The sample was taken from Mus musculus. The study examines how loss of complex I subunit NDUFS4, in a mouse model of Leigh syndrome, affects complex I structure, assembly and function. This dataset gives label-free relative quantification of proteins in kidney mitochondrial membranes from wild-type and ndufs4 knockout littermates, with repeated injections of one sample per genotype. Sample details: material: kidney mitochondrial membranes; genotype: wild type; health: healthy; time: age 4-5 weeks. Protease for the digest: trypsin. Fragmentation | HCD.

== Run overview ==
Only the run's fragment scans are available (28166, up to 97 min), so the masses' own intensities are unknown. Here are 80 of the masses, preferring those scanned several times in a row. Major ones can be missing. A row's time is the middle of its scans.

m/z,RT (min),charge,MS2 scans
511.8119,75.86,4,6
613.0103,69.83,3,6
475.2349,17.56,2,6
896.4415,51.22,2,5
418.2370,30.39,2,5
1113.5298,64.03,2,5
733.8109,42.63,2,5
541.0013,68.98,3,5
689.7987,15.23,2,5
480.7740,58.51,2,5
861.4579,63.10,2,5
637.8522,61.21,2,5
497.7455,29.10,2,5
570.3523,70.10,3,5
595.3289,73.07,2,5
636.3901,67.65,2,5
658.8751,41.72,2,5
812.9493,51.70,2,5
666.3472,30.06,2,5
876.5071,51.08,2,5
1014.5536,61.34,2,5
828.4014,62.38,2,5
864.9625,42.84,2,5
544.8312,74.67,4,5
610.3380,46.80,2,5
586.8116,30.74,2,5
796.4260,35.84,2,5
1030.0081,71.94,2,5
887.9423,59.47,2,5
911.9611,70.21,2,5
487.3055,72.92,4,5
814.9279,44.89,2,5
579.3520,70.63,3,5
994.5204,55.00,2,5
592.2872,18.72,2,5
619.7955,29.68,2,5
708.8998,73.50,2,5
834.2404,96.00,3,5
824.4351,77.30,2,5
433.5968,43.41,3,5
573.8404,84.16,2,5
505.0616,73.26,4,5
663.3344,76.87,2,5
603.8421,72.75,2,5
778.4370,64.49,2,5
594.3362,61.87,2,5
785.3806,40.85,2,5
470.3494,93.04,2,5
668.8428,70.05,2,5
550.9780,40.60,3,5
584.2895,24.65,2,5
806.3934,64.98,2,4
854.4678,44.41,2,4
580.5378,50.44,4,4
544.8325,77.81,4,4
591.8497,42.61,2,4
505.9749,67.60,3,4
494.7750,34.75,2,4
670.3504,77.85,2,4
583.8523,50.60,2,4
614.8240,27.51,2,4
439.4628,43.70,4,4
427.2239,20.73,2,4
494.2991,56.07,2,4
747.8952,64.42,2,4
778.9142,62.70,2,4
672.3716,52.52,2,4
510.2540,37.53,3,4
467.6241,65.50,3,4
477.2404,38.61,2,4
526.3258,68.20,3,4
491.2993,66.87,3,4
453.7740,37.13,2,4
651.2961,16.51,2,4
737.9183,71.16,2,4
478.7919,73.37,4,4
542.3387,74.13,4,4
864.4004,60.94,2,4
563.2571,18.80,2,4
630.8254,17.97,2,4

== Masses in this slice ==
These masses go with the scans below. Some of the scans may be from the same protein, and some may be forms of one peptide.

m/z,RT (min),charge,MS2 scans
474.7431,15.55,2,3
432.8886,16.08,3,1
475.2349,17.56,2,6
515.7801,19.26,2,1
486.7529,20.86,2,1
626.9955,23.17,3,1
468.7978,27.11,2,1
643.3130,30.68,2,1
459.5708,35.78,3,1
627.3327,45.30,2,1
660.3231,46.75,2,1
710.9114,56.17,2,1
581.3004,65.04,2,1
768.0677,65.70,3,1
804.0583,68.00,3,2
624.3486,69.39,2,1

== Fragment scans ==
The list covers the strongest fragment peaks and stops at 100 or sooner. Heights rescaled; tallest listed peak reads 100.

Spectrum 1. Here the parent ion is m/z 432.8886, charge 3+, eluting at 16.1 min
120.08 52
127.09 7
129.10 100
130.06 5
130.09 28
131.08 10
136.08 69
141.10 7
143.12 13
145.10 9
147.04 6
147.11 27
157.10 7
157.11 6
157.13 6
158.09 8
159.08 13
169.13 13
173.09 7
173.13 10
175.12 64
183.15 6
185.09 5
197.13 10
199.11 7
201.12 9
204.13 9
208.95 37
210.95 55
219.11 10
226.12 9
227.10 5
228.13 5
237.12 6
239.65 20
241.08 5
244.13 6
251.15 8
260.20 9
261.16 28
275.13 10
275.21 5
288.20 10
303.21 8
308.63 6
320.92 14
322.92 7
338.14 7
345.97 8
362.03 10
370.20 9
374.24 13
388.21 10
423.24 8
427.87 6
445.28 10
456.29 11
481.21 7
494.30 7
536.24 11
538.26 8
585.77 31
What it could be:
1) AEHLSQDAALGGK (0.99)
Annotated peaks: 129.10 (y1-H2O); 261.16 (y3); 130.09 (y1-NH3); 147.11 (y1); 374.24 (y4); 131.08 (y3 2+); 445.28 (y5); 204.13 (y2); 226.12 (b4 2+); 538.26 (b5); 173.09 (a2); 338.14 (b3); 244.13 (y3-NH3)

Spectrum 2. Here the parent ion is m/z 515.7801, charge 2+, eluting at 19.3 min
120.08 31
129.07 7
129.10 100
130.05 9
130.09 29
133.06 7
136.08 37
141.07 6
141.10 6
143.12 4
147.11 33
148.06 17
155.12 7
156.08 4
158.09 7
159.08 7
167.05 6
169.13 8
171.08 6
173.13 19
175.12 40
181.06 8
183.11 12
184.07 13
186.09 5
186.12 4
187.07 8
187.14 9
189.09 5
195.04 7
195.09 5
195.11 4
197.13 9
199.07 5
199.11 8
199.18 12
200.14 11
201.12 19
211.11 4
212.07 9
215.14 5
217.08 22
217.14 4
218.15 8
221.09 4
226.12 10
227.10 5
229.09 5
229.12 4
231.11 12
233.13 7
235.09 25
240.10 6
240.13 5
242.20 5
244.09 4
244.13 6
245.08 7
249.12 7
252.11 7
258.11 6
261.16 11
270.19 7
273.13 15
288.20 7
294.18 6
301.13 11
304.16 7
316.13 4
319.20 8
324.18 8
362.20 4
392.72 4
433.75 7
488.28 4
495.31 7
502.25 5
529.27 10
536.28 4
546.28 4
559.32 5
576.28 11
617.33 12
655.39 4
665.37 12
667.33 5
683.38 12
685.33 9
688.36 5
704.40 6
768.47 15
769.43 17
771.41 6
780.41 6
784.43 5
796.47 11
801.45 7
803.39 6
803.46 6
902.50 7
What it could be:
1) RIPQSTLSE (0.70)
Annotated peaks: 235.09 (y2); 217.08 (y2-H2O); 148.06 (y1); 768.47 (a7); 683.38 (b6); 665.37 (b6-H2O); 796.47 (b7); 130.05 (y1-H2O); 270.19 (b2); 495.31 (b4); 242.20 (a2); 655.39 (a6)

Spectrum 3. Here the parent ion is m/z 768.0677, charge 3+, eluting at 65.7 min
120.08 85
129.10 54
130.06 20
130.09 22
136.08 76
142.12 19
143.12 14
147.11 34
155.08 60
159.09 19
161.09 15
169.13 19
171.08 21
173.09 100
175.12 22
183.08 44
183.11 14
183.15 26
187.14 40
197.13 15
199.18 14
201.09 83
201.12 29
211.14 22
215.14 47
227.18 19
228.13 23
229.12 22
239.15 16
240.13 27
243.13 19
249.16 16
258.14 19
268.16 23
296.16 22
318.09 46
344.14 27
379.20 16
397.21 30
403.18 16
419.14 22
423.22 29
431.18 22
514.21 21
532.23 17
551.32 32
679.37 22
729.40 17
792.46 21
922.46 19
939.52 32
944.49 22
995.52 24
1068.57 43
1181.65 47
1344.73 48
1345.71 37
What it could be:
1) EALTSDDLLYLEFLQKFEK (0.99)
Annotated peaks: 173.09 (a2); 120.08 (imm. F); 201.09 (b2); 136.08 (imm. Y); 129.10 (y1-H2O); 1344.73 (y10); 1181.65 (y9); 215.14 (internal LT); 318.09 (internal SDD); 183.08 (b2-H2O); 1068.57 (y8); 187.14 (internal LT-CO); 147.11 (y1); 551.32 (y4); 939.52 (y7); 397.21 (b4-H2O); 201.12 (internal DL-CO); 423.22 (y3); 344.14 (internal DDL); 296.16 (b3-H2O); 944.49 (y15 2+); 679.37 (y5); 130.09 (y1-NH3); 229.12 (internal DL); 419.14 (internal TSDD); 431.18 (internal SDDL); 792.46 (y6); 243.13 (internal LE); 258.14 (y2-H2O); 227.18 (internal LL); 729.40 (y11 2+); 197.13 (internal LT-H2O); 199.18 (internal LL-CO)

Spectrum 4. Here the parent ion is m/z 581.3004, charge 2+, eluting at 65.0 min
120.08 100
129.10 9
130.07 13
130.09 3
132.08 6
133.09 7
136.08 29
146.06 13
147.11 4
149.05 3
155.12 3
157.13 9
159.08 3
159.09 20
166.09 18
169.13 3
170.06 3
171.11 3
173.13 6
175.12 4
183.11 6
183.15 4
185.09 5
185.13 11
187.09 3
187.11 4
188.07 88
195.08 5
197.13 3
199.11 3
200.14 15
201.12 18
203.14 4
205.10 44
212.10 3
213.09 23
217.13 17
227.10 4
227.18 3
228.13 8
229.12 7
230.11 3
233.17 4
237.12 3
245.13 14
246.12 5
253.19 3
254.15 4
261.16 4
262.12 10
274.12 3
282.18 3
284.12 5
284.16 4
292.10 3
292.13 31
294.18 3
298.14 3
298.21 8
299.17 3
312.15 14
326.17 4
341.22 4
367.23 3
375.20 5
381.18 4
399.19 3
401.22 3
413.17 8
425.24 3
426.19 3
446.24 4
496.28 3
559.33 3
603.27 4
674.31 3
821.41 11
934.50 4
What it could be:
1) LALFNPDVSW (0.98)
Annotated peaks: 120.08 (imm. F); 205.10 (y1); 292.13 (y2); 159.09 (imm. W); 312.15 (internal PDV); 185.13 (b2); 157.13 (a2); 298.21 (b3); 375.20 (internal LFN); 603.27 (y5); 446.24 (internal ALFN); 274.12 (y2-H2O); 559.33 (b5); 399.19 (internal PDVS); 187.09 (y1-H2O)

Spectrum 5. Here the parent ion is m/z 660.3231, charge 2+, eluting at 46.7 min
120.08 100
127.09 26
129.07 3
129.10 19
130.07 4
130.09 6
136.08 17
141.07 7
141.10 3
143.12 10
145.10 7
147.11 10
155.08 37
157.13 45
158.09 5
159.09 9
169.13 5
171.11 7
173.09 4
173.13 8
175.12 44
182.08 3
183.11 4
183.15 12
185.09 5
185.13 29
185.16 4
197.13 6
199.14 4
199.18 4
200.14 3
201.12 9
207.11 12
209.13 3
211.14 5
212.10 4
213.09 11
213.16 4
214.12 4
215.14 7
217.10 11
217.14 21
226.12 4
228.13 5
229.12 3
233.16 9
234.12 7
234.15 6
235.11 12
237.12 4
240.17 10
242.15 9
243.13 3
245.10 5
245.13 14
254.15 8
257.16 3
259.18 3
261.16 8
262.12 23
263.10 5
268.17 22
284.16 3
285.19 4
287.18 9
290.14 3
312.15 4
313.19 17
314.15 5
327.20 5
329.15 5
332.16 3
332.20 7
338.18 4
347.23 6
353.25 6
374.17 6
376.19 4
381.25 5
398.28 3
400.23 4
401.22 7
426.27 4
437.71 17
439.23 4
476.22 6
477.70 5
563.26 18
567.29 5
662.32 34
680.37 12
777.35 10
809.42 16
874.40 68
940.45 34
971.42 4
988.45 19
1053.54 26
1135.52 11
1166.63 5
What it could be:
1) ALFNPDVSWDR (0.99)
Annotated peaks: 120.08 (imm. F); 874.40 (y7); 157.13 (a2); 175.12 (y1); 662.32 (y5); 185.13 (b2); 988.45 (y8); 563.26 (y4); 437.71 (y7 2+); 1135.52 (y9); 777.35 (y6); 159.09 (imm. W); 332.20 (b3); 476.22 (y3); 158.09 (y1-NH3); 971.42 (y8-NH3); 290.14 (y2)

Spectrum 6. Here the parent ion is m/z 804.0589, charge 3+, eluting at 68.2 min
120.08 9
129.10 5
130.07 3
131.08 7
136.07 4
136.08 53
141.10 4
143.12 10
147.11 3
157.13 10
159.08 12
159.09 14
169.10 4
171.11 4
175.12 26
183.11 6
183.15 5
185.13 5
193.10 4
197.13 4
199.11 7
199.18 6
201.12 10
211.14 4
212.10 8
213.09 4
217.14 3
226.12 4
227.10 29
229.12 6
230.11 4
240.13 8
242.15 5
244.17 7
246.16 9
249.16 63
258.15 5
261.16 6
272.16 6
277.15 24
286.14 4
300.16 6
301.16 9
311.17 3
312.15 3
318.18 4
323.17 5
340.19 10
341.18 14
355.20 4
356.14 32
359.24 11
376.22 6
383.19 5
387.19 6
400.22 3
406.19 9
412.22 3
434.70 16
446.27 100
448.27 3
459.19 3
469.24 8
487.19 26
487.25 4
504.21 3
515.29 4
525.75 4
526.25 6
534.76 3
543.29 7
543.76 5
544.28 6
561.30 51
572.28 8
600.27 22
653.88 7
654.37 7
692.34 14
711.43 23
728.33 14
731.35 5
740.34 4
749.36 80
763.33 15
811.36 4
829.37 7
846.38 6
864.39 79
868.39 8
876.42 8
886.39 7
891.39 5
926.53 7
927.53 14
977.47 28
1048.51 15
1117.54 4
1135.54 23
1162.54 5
What it could be:
1) IYPEEMIQTGISAIDGMN(deam)SIAR (0.99)
Annotated peaks: 446.27 (y4); 749.36 (y7); 864.39 (y8); 249.16 (a2); 136.08 (imm. Y); 561.30 (y5); 356.14 (internal PEE); 227.10 (internal PE); 977.47 (y9); 487.19 (internal PEEM); 175.12 (y1); 277.15 (b2); 1135.54 (y11); 600.27 (internal PEEMI); 763.33 (b6); 1048.51 (y10); 728.33 (internal PEEMIQ); 692.34 (y6); 159.08 (internal TG); 359.24 (y3); 201.12 (internal IS); 157.13 (internal AI-CO); 143.12 (internal GI-CO); 246.16 (y2); 876.42 (b7); 240.13 (internal GIS-H2O); 212.10 (internal QT-H2O); 543.29 (y5-H2O); 199.11 (internal PE-CO); 131.08 (internal TG-CO); 229.12 (internal ID); 846.38 (y8-H2O); 183.11 (internal IS-H2O); 544.28 (y5-NH3); 387.19 (internal SAID); 272.16 (internal TGI); 300.16 (internal AID); 242.15 (internal IQ); 185.13 (internal AI); 731.35 (y7-H2O); 258.15 (internal GIS); 1162.54 (b10); 286.14 (internal IDG); 230.11 (internal QT); 171.11 (internal GI); 1117.54 (y11-H2O); 400.22 (internal IQTG)

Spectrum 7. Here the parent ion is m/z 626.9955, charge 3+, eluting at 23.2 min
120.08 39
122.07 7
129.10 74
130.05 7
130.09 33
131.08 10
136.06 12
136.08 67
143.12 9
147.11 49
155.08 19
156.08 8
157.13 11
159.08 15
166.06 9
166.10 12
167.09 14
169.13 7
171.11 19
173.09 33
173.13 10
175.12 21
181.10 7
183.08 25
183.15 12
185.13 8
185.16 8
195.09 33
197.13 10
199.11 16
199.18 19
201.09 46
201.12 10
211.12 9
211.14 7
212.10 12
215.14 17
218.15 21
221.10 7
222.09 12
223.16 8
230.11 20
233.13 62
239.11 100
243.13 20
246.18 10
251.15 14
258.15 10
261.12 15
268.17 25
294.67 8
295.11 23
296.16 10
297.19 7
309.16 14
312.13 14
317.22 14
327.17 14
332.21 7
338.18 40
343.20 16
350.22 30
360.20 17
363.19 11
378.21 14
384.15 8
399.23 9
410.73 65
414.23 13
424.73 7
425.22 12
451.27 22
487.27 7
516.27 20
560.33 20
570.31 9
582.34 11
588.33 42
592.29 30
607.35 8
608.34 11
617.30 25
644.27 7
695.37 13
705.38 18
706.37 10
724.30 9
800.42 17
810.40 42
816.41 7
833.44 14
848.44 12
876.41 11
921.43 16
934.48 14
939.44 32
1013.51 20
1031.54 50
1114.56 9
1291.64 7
What it could be:
1) THVLHPYPTQITQSEK (0.99)
Annotated peaks: 239.11 (b2); 129.10 (y1-H2O); 136.08 (imm. Y); 1031.54 (y9); 147.11 (y1); 588.33 (b5); 338.18 (b3); 130.09 (y1-NH3); 173.09 (y3-H2O 2+); 350.22 (internal HVL); 592.29 (y5); 451.27 (b4); 560.33 (a5); 516.27 (y9 2+); 705.38 (y6); 343.20 (b6 2+); 833.44 (y7); 934.48 (y8); 309.16 (internal PTQ-H2O); 327.17 (internal PTQ); 848.44 (b7); 363.19 (y3); 258.15 (y2-H2O); 570.31 (b5-H2O); 211.12 (a2); 294.67 (b5 2+); 424.73 (b7 2+); 221.10 (b2-H2O); 816.41 (y7-NH3); 1291.64 (y11); 487.27 (internal HVLH)

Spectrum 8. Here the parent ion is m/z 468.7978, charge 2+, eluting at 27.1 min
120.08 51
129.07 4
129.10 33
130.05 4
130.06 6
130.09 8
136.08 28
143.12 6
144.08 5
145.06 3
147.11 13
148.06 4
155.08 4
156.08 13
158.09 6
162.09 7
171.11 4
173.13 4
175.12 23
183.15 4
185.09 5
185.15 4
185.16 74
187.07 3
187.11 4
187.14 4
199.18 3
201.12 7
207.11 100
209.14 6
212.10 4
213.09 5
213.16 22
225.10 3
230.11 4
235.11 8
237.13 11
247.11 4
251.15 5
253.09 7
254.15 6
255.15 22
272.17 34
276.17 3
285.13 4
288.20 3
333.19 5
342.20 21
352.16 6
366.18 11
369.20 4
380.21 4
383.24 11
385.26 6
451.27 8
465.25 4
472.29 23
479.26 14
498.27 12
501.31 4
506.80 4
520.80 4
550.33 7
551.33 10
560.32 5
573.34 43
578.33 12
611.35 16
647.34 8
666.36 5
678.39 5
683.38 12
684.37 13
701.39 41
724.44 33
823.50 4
What it could be:
1) LVILDHVK (0.99)
Annotated peaks: 185.16 (a2); 724.44 (y6); 129.10 (y1-H2O); 213.16 (b2); 611.35 (y5); 479.26 (internal ILDH); 147.11 (y1); 498.27 (y4); 366.18 (internal LDH); 383.24 (y3); 130.09 (y1-NH3); 352.16 (internal DHV); 823.50 (y7); 465.25 (internal LDHV)

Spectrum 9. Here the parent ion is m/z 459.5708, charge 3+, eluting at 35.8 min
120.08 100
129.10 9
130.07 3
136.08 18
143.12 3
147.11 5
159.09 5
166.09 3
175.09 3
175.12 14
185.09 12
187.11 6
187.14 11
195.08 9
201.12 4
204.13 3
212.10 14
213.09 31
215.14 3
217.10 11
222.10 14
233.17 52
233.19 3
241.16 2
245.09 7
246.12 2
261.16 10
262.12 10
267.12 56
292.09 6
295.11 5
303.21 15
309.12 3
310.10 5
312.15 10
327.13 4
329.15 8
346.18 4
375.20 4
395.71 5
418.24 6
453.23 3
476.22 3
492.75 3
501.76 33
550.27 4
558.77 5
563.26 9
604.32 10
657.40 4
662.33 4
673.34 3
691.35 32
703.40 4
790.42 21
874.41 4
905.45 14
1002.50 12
What it could be:
1) LFNPDVSWDRK (0.99)
Annotated peaks: 120.08 (imm. F); 233.17 (a2); 501.76 (y8 2+); 691.35 (y5); 213.09 (internal PD); 790.42 (y6); 303.21 (y2); 905.45 (y7); 212.10 (internal NP); 185.09 (internal PD-CO); 1002.50 (y8); 261.16 (b2); 604.32 (y4); 262.12 (internal FN); 312.15 (internal PDV); 129.10 (y1-H2O); 418.24 (y3); 187.11 (internal VS); 159.09 (imm. W); 395.71 (y6 2+); 558.77 (y9 2+); 147.11 (y1); 375.20 (b3); 550.27 (y9-NH3 2+); 346.18 (y5 2+); 327.13 (internal NPD); 673.34 (y5-H2O); 453.23 (y7 2+); 492.75 (y8-H2O 2+)

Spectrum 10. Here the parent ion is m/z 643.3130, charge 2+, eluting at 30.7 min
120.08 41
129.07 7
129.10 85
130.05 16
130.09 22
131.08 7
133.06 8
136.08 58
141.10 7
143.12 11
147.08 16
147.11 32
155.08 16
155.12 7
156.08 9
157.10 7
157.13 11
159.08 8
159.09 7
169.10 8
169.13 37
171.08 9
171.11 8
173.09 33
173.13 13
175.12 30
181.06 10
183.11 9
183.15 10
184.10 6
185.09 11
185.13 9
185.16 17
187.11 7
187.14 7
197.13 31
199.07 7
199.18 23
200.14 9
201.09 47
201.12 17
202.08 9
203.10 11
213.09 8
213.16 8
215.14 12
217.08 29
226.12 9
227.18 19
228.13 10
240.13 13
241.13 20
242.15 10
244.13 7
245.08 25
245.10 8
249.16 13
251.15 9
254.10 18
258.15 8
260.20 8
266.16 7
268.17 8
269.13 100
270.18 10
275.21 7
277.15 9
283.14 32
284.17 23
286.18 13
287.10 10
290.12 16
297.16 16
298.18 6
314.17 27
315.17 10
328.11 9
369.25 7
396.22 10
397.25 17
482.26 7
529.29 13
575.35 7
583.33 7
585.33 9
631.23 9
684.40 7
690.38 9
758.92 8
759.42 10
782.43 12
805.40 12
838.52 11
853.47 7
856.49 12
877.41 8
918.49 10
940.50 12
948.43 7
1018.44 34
What it could be:
1) DETSAAQWLHK (0.90)
Annotated peaks: 129.10 (y1-H2O); 147.11 (y1); 217.08 (a2); 245.08 (b2); 130.09 (y1-NH3); 782.43 (y6); 940.50 (y8); 328.11 (b3-H2O); 266.16 (y2-H2O); 583.33 (y4); 159.09 (imm. W); 853.47 (y7)

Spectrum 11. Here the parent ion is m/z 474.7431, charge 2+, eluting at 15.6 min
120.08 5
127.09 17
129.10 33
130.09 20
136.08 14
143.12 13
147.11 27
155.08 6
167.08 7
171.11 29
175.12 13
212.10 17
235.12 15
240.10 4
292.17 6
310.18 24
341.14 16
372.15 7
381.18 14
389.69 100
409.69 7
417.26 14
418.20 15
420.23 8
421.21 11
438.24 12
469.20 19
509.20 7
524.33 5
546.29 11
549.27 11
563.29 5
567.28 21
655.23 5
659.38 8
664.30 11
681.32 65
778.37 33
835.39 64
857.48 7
What it could be:
1) LGPNEQYK (0.99)
Annotated peaks: 389.69 (y6 2+); 681.32 (y5); 835.39 (y7); 778.37 (y6); 129.10 (y1-H2O); 171.11 (b2); 147.11 (y1); 310.18 (y2); 567.28 (y4); 130.09 (y1-NH3); 469.20 (internal PNEQ); 212.10 (internal PN); 127.09 (internal GP-CO); 341.14 (internal PNE); 418.20 (y7 2+); 136.08 (imm. Y); 381.18 (y6-NH3 2+); 143.12 (a2); 438.24 (y3); 421.21 (y3-NH3); 549.27 (y4-H2O); 664.30 (y5-NH3); 420.23 (y3-H2O); 409.69 (y7-NH3 2+); 372.15 (internal NEQ); 155.08 (internal GP); 292.17 (y2-H2O)

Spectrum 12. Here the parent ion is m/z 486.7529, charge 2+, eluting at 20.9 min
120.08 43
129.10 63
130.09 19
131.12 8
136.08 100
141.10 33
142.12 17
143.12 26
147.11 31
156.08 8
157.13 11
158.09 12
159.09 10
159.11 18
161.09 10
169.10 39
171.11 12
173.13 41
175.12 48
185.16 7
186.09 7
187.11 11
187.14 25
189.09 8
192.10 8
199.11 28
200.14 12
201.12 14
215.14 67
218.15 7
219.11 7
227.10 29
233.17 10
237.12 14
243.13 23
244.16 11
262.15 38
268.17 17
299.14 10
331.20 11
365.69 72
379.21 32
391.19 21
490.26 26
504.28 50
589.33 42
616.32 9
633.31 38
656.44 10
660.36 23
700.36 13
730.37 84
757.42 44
What it could be:
1) LEPELESR (0.99)
Annotated peaks: 730.37 (y6); 365.69 (y6 2+); 215.14 (a2); 504.28 (y4); 175.12 (y1); 633.31 (y5); 262.15 (y2); 243.13 (b2); 391.19 (y3); 158.09 (y1-NH3)

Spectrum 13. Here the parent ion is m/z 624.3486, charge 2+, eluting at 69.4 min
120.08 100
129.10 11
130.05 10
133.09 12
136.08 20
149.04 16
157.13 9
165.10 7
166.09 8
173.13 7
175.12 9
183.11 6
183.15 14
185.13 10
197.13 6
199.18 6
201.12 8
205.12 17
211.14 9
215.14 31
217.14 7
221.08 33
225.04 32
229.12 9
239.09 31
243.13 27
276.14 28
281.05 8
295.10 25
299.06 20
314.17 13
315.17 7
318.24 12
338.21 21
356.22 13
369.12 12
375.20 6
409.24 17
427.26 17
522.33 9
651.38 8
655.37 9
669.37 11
What it could be:
1) ELLALEVFQVS (0.99)
Annotated peaks: 120.08 (imm. F); 215.14 (a2); 276.14 (internal FQ); 243.13 (b2); 338.21 (b3-H2O); 409.24 (b4-H2O); 427.26 (b4); 205.12 (y2); 356.22 (b3); 314.17 (internal ALE); 185.13 (internal LA); 157.13 (internal LA-CO); 229.12 (internal EV); 522.33 (b5-H2O); 201.12 (internal EV-CO); 651.38 (b6-H2O); 315.17 (y3-H2O); 375.20 (internal VFQ)

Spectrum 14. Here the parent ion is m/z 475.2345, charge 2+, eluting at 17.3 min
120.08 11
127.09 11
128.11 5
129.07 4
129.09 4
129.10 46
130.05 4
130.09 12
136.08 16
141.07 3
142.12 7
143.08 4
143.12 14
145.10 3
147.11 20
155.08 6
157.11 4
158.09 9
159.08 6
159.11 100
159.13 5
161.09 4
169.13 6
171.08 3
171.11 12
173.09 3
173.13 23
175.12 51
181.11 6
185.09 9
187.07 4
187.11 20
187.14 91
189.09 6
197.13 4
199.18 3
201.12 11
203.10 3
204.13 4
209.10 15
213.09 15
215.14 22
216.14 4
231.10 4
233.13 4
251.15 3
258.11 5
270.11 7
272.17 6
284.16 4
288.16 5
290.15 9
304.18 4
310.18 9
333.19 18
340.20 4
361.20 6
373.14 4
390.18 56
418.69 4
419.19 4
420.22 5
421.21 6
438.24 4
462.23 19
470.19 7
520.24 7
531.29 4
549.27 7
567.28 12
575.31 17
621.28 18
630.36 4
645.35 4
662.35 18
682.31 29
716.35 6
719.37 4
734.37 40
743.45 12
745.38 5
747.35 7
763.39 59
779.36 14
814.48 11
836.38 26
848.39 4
Compared with scan 11, the neutral mass is about 0.98 Da heavier. Recurring here: that scan's b2, y1, y2, y3 and y4. Moved by the same mass, divided by the ion's charge: that scan's y5 to 682.31, y6 to 779.36, y6 2+ to 390.18, y7 to 836.38, y7 2+ to 418.69.
What it could be:
1) LGPN(deam)EQYK (0.99)
Annotated peaks: 390.18 (y6 2+); 129.10 (y1-H2O); 682.31 (y5); 836.38 (y7); 147.11 (y1); 136.08 (imm. Y); 143.12 (a2); 779.36 (y6); 567.28 (y4); 130.09 (y1-NH3); 171.11 (b2); 310.18 (y2); 270.11 (internal GPN(deam)); 470.19 (internal PN(deam)EQ); 549.27 (y4-H2O); 421.21 (y3-NH3); 420.22 (y3-H2O); 419.19 (y7 2+ isotope); 418.69 (y7 2+); 438.24 (y3); 373.14 (internal N(deam)EQ)

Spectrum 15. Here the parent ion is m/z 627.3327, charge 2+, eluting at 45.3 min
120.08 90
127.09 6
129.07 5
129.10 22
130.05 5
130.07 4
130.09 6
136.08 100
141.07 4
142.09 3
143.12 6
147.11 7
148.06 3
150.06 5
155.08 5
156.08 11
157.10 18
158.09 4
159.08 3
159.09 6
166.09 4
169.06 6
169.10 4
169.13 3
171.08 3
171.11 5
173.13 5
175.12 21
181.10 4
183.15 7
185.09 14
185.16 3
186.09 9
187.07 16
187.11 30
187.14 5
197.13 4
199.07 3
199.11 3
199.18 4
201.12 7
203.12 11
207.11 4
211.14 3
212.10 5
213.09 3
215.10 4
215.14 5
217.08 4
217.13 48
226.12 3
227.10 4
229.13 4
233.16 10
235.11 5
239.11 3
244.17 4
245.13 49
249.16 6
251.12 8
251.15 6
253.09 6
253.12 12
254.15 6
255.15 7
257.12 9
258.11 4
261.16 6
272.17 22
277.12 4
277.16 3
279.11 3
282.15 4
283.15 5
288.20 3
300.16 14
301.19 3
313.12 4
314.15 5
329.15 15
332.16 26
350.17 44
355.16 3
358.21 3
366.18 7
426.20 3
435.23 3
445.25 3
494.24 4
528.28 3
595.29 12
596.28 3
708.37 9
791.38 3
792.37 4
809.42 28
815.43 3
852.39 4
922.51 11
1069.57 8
What it could be:
1) SPFLTITSMTR (0.99)
Annotated peaks: 120.08 (imm. F); 809.42 (y7); 332.16 (b3); 175.12 (y1); 157.10 (a2); 185.09 (b2); 595.29 (y5); 922.51 (y8); 708.37 (y6); 1069.57 (y9); 314.15 (b3-H2O); 494.24 (y4); 158.09 (y1-NH3); 528.28 (b5-H2O); 358.21 (internal PFL)

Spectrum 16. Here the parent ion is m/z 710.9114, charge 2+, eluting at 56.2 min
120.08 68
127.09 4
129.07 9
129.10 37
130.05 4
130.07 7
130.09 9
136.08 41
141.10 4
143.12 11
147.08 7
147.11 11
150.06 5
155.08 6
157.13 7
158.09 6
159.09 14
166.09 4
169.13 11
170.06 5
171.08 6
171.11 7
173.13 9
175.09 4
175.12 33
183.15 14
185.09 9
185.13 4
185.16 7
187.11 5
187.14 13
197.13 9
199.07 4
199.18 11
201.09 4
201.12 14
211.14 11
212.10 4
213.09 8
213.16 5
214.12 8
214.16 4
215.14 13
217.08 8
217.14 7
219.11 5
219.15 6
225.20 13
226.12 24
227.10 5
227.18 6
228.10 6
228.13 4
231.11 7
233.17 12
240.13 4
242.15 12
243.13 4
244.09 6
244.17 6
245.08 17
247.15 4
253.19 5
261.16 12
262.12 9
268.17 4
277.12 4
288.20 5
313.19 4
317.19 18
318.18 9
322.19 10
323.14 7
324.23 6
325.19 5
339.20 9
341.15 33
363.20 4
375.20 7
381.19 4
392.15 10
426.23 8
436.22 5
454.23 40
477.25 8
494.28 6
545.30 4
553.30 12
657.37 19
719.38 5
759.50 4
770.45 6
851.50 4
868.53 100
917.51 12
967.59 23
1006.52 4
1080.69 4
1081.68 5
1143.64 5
What it could be:
1) DPQLVPILIDAAR (0.99)
Annotated peaks: 868.53 (y8); 454.23 (b4); 175.12 (y1); 341.15 (b3); 967.59 (y9); 317.19 (y3); 553.30 (b5); 185.09 (a2); 339.20 (internal PQL); 213.09 (b2); 426.23 (a4); 323.14 (b3-H2O); 158.09 (y1-NH3); 324.23 (internal PIL); 436.22 (b4-H2O); 545.30 (y5); 851.50 (y8-NH3)

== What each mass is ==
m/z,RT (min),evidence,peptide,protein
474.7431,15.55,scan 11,LGPNEQYK,Ndufa4
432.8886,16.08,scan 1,AEHLSQDAALGGK,Nsdhl
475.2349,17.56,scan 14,LGPN(deam)EQYK,Ndufa4
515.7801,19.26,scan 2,RIPQSTLSE (uncertain),"Atp6v1b2, if the peptide is right"
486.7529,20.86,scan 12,LEPELESR,Rpn1
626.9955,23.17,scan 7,THVLHPYPTQITQSEK,Rpn1
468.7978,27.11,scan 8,LVILDHVK,Atp6v1b2
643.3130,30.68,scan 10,DETSAAQWLHK,Agpat3
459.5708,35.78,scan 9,LFNPDVSWDRK,Ndufa4
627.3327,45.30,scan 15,SPFLTITSMTR,Rpn1
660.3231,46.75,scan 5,ALFNPDVSWDR,Ndufa4
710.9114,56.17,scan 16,DPQLVPILIDAAR,Nsdhl
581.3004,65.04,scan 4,LALFNPDVSW,Ndufa4
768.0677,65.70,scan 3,EALTSDDLLYLEFLQKFEK,Atp6v1b2
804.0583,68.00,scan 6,IYPEEMIQTGISAIDGMN(deam)SIAR,Atp6v1b2
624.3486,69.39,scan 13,ELLALEVFQVS,Gstz1

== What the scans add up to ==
- Scans 1 and 16: 2 peptides of Sterol-4-alpha-carboxylate 3-dehydrogenase, decarboxylating (Nsdhl, Q9R1J0). These scans cover residues 197-209 and 240-252 of its 362 residues.
- Scans 3, 6 and 8: 3 peptides of V-type proton ATPase subunit B, brain isoform (Atp6v1b2, P62814). These scans cover residues 57-64, 164-185 and 442-460 of its 511 residues. Scan 2 may belong here too.
- Scans 4, 5, 9, 11 and 14: 4 peptides of Cytochrome c oxidase subunit NDUFA4 (Ndufa4, Q62425). These scans cover residues 36-48 and 57-64 of its 82 residues.
- Scans 7, 12 and 15: 3 peptides of Dolichyl-diphosphooligosaccharide--protein glycosyltransferase subunit 1 (Rpn1, Q91YQ5). These scans cover residues 74-81, 137-152 and 223-233 of its 608 residues.